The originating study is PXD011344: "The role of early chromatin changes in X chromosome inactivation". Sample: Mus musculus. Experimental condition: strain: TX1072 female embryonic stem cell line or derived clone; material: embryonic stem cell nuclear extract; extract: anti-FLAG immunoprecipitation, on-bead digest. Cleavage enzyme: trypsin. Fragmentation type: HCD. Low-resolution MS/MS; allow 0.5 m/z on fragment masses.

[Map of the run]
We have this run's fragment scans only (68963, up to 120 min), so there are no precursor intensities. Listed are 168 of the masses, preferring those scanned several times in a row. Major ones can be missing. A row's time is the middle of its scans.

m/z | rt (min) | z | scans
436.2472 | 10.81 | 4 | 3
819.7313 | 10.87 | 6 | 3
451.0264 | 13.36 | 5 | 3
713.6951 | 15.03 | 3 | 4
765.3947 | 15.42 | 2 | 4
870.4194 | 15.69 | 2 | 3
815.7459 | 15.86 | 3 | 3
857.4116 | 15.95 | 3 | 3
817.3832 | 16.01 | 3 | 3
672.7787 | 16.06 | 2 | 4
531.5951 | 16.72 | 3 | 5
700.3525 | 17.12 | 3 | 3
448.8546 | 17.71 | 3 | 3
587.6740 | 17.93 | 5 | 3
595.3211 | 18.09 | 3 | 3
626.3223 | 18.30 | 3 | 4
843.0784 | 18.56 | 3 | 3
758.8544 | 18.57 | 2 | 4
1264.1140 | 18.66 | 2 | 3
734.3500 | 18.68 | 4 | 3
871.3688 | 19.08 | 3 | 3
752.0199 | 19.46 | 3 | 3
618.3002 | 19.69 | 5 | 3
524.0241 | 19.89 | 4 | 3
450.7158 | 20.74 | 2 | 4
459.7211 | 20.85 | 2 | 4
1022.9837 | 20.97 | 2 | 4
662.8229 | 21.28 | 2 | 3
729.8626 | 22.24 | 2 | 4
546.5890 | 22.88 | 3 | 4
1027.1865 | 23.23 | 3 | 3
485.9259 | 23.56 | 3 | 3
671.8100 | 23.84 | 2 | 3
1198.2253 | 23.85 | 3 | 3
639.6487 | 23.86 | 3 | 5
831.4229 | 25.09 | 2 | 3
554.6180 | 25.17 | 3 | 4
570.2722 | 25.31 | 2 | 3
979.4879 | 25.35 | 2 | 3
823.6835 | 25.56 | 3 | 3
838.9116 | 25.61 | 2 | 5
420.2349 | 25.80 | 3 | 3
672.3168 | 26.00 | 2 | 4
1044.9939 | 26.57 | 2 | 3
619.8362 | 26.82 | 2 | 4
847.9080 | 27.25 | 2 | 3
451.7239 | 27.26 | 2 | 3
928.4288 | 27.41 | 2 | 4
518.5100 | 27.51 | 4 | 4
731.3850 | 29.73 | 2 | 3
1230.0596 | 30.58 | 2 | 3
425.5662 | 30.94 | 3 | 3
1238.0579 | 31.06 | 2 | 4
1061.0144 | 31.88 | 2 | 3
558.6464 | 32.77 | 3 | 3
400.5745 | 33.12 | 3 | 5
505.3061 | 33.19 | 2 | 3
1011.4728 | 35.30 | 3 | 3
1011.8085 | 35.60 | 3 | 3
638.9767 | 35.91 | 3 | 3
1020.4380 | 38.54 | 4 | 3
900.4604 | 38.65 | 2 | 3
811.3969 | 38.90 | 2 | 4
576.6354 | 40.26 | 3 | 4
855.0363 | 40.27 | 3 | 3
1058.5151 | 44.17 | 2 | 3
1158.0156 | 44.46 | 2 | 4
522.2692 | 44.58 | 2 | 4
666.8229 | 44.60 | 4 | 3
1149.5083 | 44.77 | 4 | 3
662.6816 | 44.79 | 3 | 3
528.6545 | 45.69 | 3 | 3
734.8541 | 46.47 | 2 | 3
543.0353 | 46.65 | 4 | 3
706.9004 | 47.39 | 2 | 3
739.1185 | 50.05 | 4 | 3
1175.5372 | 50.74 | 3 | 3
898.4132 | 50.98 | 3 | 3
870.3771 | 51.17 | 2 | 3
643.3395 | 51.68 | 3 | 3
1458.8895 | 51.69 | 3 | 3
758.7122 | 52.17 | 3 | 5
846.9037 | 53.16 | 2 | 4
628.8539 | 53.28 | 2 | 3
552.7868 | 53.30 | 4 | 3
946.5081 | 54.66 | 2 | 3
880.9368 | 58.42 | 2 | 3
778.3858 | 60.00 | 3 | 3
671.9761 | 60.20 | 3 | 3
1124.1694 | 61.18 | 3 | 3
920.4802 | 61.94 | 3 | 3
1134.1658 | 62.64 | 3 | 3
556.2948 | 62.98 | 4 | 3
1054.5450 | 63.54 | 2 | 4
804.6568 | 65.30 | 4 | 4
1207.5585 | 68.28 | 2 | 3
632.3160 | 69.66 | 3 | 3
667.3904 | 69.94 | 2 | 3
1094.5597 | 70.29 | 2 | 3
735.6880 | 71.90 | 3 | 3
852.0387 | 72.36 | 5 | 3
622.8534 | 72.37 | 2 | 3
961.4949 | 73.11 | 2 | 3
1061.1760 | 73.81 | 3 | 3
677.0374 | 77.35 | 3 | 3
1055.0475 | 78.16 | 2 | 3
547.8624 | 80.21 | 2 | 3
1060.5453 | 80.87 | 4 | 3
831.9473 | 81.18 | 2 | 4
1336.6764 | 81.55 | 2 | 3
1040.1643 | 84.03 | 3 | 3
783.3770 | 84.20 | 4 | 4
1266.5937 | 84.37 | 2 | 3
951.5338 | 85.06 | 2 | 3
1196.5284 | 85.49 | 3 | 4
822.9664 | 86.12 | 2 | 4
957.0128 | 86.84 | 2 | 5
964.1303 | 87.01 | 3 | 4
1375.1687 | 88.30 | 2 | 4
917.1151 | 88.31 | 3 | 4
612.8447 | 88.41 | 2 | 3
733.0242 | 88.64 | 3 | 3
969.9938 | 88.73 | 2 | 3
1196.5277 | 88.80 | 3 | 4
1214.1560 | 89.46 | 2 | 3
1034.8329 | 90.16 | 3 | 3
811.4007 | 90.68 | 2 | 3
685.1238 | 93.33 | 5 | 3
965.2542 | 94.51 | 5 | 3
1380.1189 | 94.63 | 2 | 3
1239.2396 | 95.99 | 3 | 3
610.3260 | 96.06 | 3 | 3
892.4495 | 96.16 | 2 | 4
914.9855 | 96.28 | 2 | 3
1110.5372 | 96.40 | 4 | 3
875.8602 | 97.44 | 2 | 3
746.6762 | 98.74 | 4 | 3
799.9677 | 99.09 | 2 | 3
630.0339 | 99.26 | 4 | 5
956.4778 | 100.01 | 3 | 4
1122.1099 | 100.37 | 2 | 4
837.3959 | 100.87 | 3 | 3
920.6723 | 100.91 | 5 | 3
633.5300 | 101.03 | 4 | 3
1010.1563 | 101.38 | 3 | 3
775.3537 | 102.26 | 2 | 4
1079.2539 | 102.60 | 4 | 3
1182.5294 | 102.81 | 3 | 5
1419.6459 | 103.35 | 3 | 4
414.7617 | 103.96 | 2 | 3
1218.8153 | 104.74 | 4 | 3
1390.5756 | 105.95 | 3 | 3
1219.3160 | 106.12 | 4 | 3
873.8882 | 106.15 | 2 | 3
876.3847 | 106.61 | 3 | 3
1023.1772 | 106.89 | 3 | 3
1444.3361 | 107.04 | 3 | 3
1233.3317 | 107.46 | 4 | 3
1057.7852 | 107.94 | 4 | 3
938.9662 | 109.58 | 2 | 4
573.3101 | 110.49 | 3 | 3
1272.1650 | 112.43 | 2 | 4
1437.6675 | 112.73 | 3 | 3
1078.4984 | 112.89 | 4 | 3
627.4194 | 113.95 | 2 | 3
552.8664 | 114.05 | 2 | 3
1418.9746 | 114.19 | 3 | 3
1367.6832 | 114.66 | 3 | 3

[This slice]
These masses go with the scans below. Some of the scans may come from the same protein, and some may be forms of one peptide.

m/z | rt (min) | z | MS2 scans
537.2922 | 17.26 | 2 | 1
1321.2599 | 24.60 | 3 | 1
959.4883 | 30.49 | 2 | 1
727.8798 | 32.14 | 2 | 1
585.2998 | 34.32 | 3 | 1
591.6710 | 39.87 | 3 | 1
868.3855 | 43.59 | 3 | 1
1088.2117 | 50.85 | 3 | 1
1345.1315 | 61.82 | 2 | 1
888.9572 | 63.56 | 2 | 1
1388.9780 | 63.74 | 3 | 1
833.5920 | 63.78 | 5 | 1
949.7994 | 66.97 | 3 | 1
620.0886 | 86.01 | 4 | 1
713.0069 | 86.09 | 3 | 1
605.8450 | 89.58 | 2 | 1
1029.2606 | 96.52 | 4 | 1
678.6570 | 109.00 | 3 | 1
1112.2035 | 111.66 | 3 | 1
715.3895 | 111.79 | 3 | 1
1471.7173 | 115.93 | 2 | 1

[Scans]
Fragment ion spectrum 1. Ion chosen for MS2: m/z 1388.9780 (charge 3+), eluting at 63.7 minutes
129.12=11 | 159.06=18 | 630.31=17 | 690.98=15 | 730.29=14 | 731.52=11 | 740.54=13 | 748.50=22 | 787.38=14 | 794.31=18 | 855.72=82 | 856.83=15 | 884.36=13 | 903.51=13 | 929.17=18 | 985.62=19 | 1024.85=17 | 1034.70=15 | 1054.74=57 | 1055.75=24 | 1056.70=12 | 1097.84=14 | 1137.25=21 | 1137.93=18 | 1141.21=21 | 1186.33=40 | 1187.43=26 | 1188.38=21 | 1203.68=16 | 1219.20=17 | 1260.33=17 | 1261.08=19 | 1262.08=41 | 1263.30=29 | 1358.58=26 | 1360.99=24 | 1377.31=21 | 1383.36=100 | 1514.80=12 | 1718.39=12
Likeliest peptide: EAWTNKGPSYEDLYTQNVVIN[+0.9840]MDDQDDVHRPSLEGK (confidence 15%); else EAWTNKGPSYEDLYTQ[+0.9840]NVVINMDDQDDVHRPSLEGK (confidence 10%); else EAWTNKGPSYEDLYTQNVVINMDDQ[+0.9840]DDVHRPSLEGK (confidence 5%)
The peaks do not settle the modification site.
Source protein: General transcription factor IIE subunit 1 (Gtf2e1, Q9D0D5), if the peptide is right
Fragment matches, assuming the first: {"129.12": "y1-18", "159.06": "imm W", "630.31": "y6", "690.98": "y12^2", "730.29": "b6", "748.50": "y13^2", "787.38": "b7", "884.36": "b8", "985.62": "y17^2", "1034.70": "y18^2", "1137.25": "y10", "1141.21": "y20^2", "1203.68": "b21-18^2", "1260.33": "y33^3", "1514.80": "b26^2", "1718.39": "y30^2"}

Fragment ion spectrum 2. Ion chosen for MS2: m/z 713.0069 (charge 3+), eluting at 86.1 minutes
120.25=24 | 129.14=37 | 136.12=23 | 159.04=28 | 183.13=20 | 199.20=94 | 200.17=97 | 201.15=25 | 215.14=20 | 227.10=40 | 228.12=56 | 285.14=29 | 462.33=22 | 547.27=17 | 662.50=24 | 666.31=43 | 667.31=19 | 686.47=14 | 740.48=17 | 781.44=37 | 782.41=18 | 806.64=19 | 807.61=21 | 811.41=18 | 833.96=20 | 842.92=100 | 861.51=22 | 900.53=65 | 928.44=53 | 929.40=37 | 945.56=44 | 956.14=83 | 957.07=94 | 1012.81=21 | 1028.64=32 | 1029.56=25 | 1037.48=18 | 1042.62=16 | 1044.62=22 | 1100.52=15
Likeliest peptide: LLAQVHDMETAFDGFWEK (confidence 99%)
Source protein: Mcf.2 transforming sequence (Mcf2, Q8BLE2)
Fragment matches: {"120.25": "imm F", "129.14": "y1-18", "159.04": "imm W", "199.20": "a2", "227.10": "b2", "462.33": "y3", "662.50": "b6", "666.31": "y5", "667.31": "y5 M+1", "781.44": "y6", "782.41": "y6 M+1", "806.64": "y13^2", "928.44": "y7", "929.40": "y7 M+1", "956.14": "y16^2", "1012.81": "y17^2", "1037.48": "b9", "1100.52": "y9"}

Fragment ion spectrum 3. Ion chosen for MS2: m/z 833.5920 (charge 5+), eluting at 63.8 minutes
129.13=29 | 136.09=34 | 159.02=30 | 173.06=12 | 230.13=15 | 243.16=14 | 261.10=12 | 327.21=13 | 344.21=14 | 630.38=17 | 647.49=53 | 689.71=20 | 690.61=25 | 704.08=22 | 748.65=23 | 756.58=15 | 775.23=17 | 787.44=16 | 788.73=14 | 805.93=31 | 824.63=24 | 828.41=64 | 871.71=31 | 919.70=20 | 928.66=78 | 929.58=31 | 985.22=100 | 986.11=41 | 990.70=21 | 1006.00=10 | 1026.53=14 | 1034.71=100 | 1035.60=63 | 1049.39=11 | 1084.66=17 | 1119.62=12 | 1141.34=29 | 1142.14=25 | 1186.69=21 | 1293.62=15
Likeliest peptide: EAWTNKGPSYEDLYTQNVVINMDDQDDVHRPSLEGK (confidence 90%)
Source protein: General transcription factor IIE subunit 1 (Gtf2e1, Q9D0D5)
Fragment matches: {"129.13": "y1-18", "136.09": "imm Y", "159.02": "imm W", "173.06": "a2", "630.38": "y6", "689.71": "b12^2", "748.65": "y13^2", "787.44": "b7", "805.93": "y14^2", "871.71": "y15^2", "928.66": "y16^2", "985.22": "y17^2", "1034.71": "y18^2", "1049.39": "b18^2", "1119.62": "y10-18", "1141.34": "y20^2"}

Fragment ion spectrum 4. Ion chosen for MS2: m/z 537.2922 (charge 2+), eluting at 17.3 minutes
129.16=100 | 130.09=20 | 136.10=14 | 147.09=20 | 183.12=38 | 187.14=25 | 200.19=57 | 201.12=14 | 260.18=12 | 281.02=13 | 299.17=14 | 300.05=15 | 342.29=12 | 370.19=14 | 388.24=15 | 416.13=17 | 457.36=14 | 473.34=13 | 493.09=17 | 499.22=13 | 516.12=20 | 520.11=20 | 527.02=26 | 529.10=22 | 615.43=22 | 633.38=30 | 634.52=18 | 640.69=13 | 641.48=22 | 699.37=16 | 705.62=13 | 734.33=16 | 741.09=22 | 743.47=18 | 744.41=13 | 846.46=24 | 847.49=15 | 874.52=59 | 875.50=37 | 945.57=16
Likeliest peptide: AQMQNIQLK (confidence 98%)
Source protein: Mcf.2 transforming sequence (Mcf2, Q8BLE2)
Fragment matches: {"129.16": "y1-18", "147.09": "y1", "183.12": "b2-17", "200.19": "b2", "260.18": "y2", "370.19": "y3-18", "388.24": "y3", "615.43": "y5", "743.47": "y6", "874.52": "y7", "875.50": "y7 M+1"}

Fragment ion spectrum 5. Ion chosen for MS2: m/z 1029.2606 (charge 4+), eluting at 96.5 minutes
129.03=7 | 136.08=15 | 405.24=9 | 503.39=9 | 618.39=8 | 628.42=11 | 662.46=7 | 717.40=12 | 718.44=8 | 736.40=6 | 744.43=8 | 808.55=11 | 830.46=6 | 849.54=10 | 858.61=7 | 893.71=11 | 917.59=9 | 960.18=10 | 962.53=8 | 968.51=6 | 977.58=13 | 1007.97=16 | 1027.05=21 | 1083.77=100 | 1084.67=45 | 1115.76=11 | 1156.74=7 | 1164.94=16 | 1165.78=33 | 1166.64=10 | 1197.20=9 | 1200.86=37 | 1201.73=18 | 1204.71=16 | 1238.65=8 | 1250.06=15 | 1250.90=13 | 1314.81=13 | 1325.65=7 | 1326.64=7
Likeliest peptide: KLYPSESYLQNYEVAYPDCSPVHLISEASLVDLNTR (confidence 90%)
Source protein: Mitochondrial amidoxime reducing component 2 (Mtarc2, Q922Q1)
Fragment matches: {"136.08": "imm Y", "405.24": "b3", "503.39": "y4", "618.39": "y5", "662.46": "b11^2", "717.40": "y6", "808.55": "b13^2", "830.46": "y7", "893.71": "b15^2", "917.59": "y8", "968.51": "b8", "977.58": "y18^2", "1083.77": "y20^2", "1164.94": "y21^2", "1200.86": "y22^2", "1204.71": "y11", "1250.06": "y23^2", "1314.81": "y24^2"}

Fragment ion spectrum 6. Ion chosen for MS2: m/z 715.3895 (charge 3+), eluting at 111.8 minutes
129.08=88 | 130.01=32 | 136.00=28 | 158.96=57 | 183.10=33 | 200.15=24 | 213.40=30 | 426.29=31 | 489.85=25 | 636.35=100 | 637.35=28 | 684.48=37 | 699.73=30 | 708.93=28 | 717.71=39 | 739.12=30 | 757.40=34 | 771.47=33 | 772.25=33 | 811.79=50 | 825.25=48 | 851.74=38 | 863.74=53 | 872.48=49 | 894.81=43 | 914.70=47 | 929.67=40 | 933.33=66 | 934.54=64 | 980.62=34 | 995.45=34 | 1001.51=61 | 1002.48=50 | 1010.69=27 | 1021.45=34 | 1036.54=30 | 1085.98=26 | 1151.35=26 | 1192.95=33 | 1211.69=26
Likeliest peptide: SPEPAQFPFPLPSLPLPPGR (confidence 90%)
Source protein: Wilms tumor protein 1-interacting protein (Wtip, Q7TQJ8)
Fragment matches: {"426.29": "y4", "636.35": "y6", "637.35": "y6 M+1", "757.40": "b7", "933.33": "y9", "980.62": "y18^2", "1001.51": "b9", "1211.69": "b11"}

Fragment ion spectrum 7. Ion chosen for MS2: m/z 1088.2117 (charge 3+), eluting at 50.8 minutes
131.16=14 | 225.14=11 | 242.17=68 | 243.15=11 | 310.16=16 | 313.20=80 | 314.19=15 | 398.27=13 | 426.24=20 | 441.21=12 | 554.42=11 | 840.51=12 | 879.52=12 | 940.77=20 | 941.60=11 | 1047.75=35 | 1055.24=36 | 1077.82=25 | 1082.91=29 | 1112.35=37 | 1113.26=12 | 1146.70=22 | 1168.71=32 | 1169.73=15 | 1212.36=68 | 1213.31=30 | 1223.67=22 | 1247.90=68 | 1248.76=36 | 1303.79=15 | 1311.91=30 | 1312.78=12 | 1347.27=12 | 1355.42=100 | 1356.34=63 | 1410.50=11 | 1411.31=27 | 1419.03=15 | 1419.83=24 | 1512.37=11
Likeliest peptide: LQALQSQASLESSSQRLPDGEVNAQESVYK (confidence 90%)
Source protein: Glutamine and serine-rich protein 1 (Qser1, A0A338P6K9)
Fragment matches: {"225.14": "b2-17", "242.17": "b2", "310.16": "y2", "313.20": "b3", "398.27": "a4", "426.24": "b4", "554.42": "b5", "840.51": "b8", "940.77": "y26-18^3 or y26-17^3", "1047.75": "y19^2", "1112.35": "y20^2", "1168.71": "y21^2", "1212.36": "y22^2", "1223.67": "y11", "1247.90": "y23^2", "1311.91": "y24^2", "1355.42": "y25^2"}

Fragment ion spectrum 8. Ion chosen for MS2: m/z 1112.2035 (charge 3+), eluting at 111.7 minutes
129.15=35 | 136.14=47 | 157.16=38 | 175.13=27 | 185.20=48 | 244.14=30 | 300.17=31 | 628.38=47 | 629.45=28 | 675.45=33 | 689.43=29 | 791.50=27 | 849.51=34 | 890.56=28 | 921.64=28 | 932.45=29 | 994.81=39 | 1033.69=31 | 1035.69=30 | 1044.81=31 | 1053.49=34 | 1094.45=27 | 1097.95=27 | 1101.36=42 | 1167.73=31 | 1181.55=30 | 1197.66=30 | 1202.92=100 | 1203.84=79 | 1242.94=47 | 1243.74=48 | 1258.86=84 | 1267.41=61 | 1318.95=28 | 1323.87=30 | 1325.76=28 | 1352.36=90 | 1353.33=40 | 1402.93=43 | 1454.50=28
Likeliest peptide: no reliable match

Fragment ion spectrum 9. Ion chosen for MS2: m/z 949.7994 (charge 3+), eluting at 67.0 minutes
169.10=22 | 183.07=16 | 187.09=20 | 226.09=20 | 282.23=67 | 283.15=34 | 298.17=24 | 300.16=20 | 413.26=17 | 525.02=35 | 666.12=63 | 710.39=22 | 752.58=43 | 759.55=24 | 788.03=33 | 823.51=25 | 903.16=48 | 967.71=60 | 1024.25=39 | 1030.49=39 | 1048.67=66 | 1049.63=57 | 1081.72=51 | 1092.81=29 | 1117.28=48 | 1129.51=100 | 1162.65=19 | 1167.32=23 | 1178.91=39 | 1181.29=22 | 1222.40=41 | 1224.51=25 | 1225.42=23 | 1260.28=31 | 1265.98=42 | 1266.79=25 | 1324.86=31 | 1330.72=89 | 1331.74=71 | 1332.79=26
Likeliest peptide: GEMSSGDSNTRAPQVPANPQFFLIQR (confidence 90%)
Source protein: Predicted gene 4779 (Gm4779, A0A1B0GR91)
Fragment matches: {"169.10": "b2-18", "187.09": "b2", "300.16": "b3-18", "525.02": "y8^2", "666.12": "y11^2", "759.55": "b15^2", "823.51": "y6", "1030.49": "y8-18", "1048.67": "y8", "1092.81": "y19^2", "1162.65": "y9", "1178.91": "y21^2", "1222.40": "y22^2", "1265.98": "y23^2", "1330.72": "y11", "1331.74": "y11 M+1"}

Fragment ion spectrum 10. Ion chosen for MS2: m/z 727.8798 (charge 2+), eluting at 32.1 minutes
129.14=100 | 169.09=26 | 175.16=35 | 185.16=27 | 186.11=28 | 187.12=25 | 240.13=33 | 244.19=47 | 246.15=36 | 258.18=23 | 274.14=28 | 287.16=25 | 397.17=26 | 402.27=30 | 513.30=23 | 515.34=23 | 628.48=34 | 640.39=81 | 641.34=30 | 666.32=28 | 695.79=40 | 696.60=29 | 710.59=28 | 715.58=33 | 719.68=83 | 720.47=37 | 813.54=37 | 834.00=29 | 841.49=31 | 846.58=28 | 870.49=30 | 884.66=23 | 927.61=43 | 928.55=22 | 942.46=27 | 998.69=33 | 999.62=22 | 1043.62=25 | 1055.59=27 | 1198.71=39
Likeliest peptide: GQTLQSSIPSPDPK (confidence 99%)
Source protein: Glutamine and serine-rich protein 1 (Qser1, A0A338P6K9)
Fragment matches: {"129.14": "y1-18", "169.09": "b2-17", "186.11": "b2", "244.19": "y2", "287.16": "b3", "640.39": "y6", "641.34": "y6 M+1", "927.61": "y9", "928.55": "y9 M+1", "1055.59": "y10"}

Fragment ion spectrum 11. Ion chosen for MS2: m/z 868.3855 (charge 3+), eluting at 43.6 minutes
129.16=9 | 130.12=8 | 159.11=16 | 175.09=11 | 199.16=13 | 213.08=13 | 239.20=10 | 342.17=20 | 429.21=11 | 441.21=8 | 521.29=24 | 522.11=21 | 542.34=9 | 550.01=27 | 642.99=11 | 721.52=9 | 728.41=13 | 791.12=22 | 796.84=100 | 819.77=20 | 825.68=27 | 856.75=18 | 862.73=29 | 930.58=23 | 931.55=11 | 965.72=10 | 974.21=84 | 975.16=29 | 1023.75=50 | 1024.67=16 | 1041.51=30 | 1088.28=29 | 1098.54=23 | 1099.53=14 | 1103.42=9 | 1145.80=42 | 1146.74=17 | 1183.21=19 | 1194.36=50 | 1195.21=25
Likeliest peptide: [+42.0106]-SSPDEVSFRGTNWGPESGEHTER (confidence 99%)
Source protein: Predicted gene 4779 (Gm4779, A0A1B0GR91)
Fragment matches: {"159.11": "imm W", "175.09": "y1", "199.16": "b2-18", "429.21": "b4", "521.29": "y9^2", "542.34": "y4", "550.01": "y10^2", "642.99": "y11^2", "728.41": "y6", "796.84": "y21^3", "825.68": "y22^3", "856.75": "y15^2", "862.73": "p-18^3", "930.58": "y16^2", "974.21": "y17^2", "1023.75": "y18^2", "1041.51": "y9", "1088.28": "y19^2", "1098.54": "y10", "1099.53": "y10 M+1", "1145.80": "y20^2", "1194.36": "y21^2"}

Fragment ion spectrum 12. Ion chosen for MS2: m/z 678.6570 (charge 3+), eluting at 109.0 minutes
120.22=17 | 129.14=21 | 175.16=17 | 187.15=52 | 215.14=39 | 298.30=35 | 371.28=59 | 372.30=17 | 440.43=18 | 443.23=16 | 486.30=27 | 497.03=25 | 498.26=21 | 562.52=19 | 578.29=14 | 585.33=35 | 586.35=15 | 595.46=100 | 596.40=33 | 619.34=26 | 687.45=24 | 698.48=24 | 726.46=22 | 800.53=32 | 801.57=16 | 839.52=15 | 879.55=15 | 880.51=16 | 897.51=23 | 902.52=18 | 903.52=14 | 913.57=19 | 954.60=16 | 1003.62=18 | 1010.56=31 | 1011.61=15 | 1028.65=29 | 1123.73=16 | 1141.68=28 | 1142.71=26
Likeliest peptide: SEMDNPQMFDLMPPLLR (confidence 90%)
Source protein: Mcf.2 transforming sequence (Mcf2, Q8BLE2)
Fragment matches: {"120.22": "imm F", "175.16": "y1", "298.30": "y5^2", "578.29": "y5-17", "595.46": "y5", "596.40": "y5 M+1", "726.46": "y6", "839.52": "y7", "954.60": "y8"}

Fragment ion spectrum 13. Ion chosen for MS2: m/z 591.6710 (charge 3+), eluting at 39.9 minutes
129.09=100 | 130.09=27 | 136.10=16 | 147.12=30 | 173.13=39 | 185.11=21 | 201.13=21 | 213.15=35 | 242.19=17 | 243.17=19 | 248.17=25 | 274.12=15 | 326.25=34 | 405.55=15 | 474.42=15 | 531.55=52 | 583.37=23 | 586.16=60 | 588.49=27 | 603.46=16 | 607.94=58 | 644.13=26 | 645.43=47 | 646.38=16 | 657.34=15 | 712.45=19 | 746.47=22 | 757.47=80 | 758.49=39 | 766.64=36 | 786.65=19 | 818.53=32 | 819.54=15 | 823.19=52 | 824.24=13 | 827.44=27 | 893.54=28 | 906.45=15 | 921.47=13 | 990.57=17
Likeliest peptide: KLEILDDKSQELLTK (confidence 99%)
Source protein: Mcf.2 transforming sequence (Mcf2, Q8BLE2)
Fragment matches: {"129.09": "y1-18", "147.12": "y1", "242.19": "b2", "248.17": "y2", "474.42": "y4", "531.55": "y9^2", "603.46": "y5", "645.43": "y11^2", "712.45": "b6", "766.64": "y13^2", "818.53": "y7", "819.54": "y7 M+1", "823.19": "y14^2", "827.44": "b7"}

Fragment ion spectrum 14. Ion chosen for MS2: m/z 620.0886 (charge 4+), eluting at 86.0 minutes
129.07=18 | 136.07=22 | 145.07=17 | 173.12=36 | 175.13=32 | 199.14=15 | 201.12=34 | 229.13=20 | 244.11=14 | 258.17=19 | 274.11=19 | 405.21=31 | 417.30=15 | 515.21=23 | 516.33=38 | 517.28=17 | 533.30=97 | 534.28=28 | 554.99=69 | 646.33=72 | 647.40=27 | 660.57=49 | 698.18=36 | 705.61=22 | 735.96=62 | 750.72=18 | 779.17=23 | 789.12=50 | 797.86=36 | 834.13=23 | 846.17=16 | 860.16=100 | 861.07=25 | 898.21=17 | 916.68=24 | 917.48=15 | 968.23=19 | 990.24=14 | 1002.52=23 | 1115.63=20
Likeliest peptide: LDNSLDILKNHVLNELIQTER (confidence 99%)
Source protein: Mcf.2 transforming sequence (Mcf2, Q8BLE2)
Fragment matches: {"175.13": "y1", "201.12": "a2", "229.13": "b2", "405.21": "y3", "515.21": "y4-18 or a5", "533.30": "y4", "534.28": "y4 M+1", "554.99": "b10-18^2", "646.33": "y5", "647.40": "y5 M+1", "750.72": "y19^3", "797.86": "y13^2", "860.16": "b15^2", "916.68": "b16^2", "968.23": "y16^2", "1002.52": "y8", "1115.63": "y9"}

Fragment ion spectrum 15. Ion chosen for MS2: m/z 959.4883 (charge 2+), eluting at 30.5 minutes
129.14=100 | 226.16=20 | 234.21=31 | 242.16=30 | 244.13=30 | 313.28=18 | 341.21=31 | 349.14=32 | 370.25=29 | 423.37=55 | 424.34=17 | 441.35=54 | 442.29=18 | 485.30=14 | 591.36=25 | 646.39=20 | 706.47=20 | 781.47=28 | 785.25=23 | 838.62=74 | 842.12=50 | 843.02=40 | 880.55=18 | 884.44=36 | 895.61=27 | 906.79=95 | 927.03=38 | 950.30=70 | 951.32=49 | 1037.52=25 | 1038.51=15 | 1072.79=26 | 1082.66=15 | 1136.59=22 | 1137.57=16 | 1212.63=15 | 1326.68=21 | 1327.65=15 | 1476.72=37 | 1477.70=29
Likeliest peptide: KPDQGKILSCNQKEDSK (confidence 90%)
Source protein: Testis-expressed protein 13C-1 (Tex13c1, D3YU32)
Fragment matches: {"129.14": "y1-18", "226.16": "b2", "234.21": "y2", "313.28": "a3", "341.21": "b3", "349.14": "y3", "880.55": "b8", "895.61": "y16^2", "950.30": "p-18^2"}

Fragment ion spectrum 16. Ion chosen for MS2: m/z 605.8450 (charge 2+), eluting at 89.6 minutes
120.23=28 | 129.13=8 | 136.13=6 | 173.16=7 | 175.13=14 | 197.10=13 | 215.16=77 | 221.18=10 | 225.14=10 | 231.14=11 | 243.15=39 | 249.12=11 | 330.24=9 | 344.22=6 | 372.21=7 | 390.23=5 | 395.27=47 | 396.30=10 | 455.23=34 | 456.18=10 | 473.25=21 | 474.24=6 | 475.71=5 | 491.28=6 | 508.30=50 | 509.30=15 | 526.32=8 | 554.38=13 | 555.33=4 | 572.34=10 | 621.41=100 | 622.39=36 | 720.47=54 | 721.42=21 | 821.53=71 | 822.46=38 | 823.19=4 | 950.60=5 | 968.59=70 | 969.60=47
Likeliest peptide: ELFTVLLGYR (confidence 99%)
Source protein: Mcf.2 transforming sequence (Mcf2, Q8BLE2)
Fragment matches: {"120.23": "imm F", "136.13": "imm Y", "175.13": "y1", "215.16": "a2", "225.14": "b2-18", "243.15": "b2", "372.21": "b3-18", "390.23": "b3", "395.27": "y3", "396.30": "y3 M+1", "473.25": "b4-18", "475.71": "y8-18^2", "508.30": "y4", "509.30": "y4 M+1", "572.34": "b5-18", "621.41": "y5", "622.39": "y5 M+1", "720.47": "y6", "721.42": "y6 M+1", "821.53": "y7", "822.46": "y7 M+1", "950.60": "y8-18", "968.59": "y8", "969.60": "y8 M+1"}

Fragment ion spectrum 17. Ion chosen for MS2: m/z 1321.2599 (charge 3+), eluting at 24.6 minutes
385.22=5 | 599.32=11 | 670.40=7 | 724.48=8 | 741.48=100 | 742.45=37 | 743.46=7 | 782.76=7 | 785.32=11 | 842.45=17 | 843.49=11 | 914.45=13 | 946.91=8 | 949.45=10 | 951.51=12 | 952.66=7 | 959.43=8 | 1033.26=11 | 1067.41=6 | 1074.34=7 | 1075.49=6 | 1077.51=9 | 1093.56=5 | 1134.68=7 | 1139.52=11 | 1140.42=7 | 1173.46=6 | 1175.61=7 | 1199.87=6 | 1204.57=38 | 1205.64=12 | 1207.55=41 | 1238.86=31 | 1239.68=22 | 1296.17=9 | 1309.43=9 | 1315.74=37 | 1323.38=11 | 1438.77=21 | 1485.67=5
Likeliest peptide: SLSPGEQTEDEMEEECEPEELLKTPSKDSLDPDPR picked at isotope +2 (confidence 60%)
Source protein: WD repeat-containing protein 62 (Wdr62, Q3U3T8), if the peptide is right
Fragment matches: {"385.22": "b4", "599.32": "y5", "785.32": "y14^2", "914.45": "y8", "1173.46": "b11", "1199.87": "y21^2", "1438.77": "y13-17"}

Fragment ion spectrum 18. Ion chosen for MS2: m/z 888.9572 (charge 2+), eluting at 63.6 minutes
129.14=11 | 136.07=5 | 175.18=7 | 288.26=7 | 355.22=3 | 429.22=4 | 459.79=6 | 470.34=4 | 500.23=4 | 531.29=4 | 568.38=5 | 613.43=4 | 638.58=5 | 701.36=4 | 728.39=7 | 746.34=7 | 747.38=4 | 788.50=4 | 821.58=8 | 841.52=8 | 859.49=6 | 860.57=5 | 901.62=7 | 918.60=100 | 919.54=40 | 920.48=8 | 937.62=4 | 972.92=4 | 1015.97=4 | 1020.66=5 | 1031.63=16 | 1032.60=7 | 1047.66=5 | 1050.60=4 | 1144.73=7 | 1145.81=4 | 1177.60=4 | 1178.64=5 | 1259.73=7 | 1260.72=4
Likeliest peptide: GSAGACADLLPPGVGPAPAR (confidence 90%)
Source protein: Wilms tumor protein 1-interacting protein (Wtip, Q7TQJ8)
Fragment matches: {"175.18": "y1", "429.22": "b6-18", "459.79": "y10^2", "500.23": "b7-18", "568.38": "y6", "728.39": "b9-18", "746.34": "b9", "747.38": "b9 M+1", "821.58": "y9", "841.52": "b10-18", "859.49": "b10", "901.62": "y10-17", "918.60": "y10", "919.54": "y10 M+1", "1031.63": "y11", "1032.60": "y11 M+1", "1144.73": "y12", "1145.81": "y12 M+1", "1259.73": "y13", "1260.72": "y13 M+1"}

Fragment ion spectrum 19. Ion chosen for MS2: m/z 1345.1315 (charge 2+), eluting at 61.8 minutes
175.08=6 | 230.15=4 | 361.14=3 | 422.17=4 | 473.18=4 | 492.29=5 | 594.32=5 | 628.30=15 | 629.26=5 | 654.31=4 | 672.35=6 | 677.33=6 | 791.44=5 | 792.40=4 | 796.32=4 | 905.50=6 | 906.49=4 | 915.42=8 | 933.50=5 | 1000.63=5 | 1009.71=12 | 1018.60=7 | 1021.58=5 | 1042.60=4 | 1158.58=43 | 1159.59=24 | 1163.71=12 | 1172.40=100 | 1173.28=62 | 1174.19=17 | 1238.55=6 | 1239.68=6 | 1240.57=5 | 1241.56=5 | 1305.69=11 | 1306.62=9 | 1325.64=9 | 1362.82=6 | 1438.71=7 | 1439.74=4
Likeliest peptide: TQQDQALDQDQLFPQQQNAELCK (confidence 90%)
Source protein: Mcf.2 transforming sequence (Mcf2, Q8BLE2)
Fragment matches: {"230.15": "b2", "473.18": "b4", "492.29": "y4", "654.31": "b6-18", "672.35": "b6", "677.33": "y6", "915.42": "y8-18", "933.50": "y8", "1009.71": "y17^2", "1158.58": "y10", "1159.59": "y10 M+1", "1305.69": "y11", "1306.62": "y11 M+1"}

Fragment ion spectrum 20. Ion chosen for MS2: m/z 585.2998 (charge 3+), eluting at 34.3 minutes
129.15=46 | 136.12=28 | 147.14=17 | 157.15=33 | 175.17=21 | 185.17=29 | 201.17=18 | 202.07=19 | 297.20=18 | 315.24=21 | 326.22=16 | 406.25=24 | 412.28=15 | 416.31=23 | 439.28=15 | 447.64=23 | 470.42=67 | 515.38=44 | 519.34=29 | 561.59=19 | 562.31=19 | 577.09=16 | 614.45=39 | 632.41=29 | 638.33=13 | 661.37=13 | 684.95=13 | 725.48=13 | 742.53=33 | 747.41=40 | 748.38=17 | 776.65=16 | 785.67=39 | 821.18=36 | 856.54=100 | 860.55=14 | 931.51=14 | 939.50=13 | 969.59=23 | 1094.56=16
Likeliest peptide: LASNHHYALDLICQR (confidence 99%)
Source protein: Mcf.2 transforming sequence (Mcf2, Q8BLE2)
Fragment matches: {"136.12": "imm Y", "157.15": "a2 or y1-18", "175.17": "y1", "185.17": "b2", "406.25": "y3", "412.28": "b7^2", "447.64": "b8^2", "519.34": "y4", "614.45": "y5-18", "632.41": "y5", "684.95": "y11^2", "747.41": "y6", "748.38": "y6 M+1", "776.65": "y13-18^2", "785.67": "y13^2", "821.18": "y14^2", "860.55": "y7", "931.51": "y8", "1094.56": "y9"}

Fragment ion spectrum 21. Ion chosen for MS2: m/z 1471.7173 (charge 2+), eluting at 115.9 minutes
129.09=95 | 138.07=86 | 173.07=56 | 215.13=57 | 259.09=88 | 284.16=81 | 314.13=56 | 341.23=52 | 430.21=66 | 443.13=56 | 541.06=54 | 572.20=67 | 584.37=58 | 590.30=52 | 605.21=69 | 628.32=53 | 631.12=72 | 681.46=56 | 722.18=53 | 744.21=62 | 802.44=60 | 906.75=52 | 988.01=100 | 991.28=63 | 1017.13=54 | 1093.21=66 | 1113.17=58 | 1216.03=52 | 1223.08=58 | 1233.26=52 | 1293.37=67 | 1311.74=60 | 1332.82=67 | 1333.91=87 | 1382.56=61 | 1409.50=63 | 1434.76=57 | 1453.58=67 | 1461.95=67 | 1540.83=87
Likeliest peptide: unassigned

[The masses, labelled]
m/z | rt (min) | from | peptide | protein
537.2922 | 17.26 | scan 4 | AQMQNIQLK | Mcf2
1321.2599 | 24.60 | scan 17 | SLSPGEQTEDEMEEECEPEELLKTPSKDSLDPDPR picked at isotope +2 (uncertain) | Wdr62, if the peptide is right
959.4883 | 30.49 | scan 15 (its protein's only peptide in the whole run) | KPDQGKILSCNQKEDSK | Tex13c1 (rests on one peptide)
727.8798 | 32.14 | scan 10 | GQTLQSSIPSPDPK | Qser1
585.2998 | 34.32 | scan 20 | LASNHHYALDLICQR | Mcf2
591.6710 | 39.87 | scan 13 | KLEILDDKSQELLTK | Mcf2
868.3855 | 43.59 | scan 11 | [+42.0106]-SSPDEVSFRGTNWGPESGEHTER | Predicted gene 4779 (A0A1B0GR91)
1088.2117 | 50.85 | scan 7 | LQALQSQASLESSSQRLPDGEVNAQESVYK | Qser1
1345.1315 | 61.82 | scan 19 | TQQDQALDQDQLFPQQQNAELCK | Mcf2
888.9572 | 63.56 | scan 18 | GSAGACADLLPPGVGPAPAR | Wtip
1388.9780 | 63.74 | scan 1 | EAWTNKGPSYEDLYTQNVVIN[+0.9840]MDDQDDVHRPSLEGK (only a guess) | Gtf2e1, if the peptide is right
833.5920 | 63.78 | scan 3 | EAWTNKGPSYEDLYTQNVVINMDDQDDVHRPSLEGK | Gtf2e1
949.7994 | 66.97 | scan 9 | GEMSSGDSNTRAPQVPANPQFFLIQR | Predicted gene 4779 (A0A1B0GR91)
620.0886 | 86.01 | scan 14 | LDNSLDILKNHVLNELIQTER | Mcf2
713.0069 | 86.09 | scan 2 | LLAQVHDMETAFDGFWEK | Mcf2
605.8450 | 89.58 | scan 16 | ELFTVLLGYR | Mcf2
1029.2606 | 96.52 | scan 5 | KLYPSESYLQNYEVAYPDCSPVHLISEASLVDLNTR | Mtarc2
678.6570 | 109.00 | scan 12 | SEMDNPQMFDLMPPLLR | Mcf2
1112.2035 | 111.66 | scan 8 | unlabelled | -
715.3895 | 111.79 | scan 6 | SPEPAQFPFPLPSLPLPPGR | Wtip
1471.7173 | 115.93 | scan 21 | unlabelled | -

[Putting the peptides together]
- Scans 2, 4, 12, 13, 14, 16, 19 and 20: 8 peptides of Mcf.2 transforming sequence (Mcf2, Q8BLE2). These scans cover residues 295-312, 363-377, 388-402, 501-509, 590-610, 615-641 and 921-943 of its 1031 residues.
- Scans 6 and 18: 2 peptides of Wilms tumor protein 1-interacting protein (Wtip, Q7TQJ8). These scans cover residues 120-159 of its 398 residues.
- Scans 7 and 10: 2 peptides of Glutamine and serine-rich protein 1 (Qser1, A0A338P6K9). These scans cover residues 586-599 and 624-653 of its 1788 residues.
- Scans 9 and 11: 2 peptides of Predicted gene 4779 (Gm4779, A0A1B0GR91). These scans cover residues 2-24 and 469-494 of its 561 residues.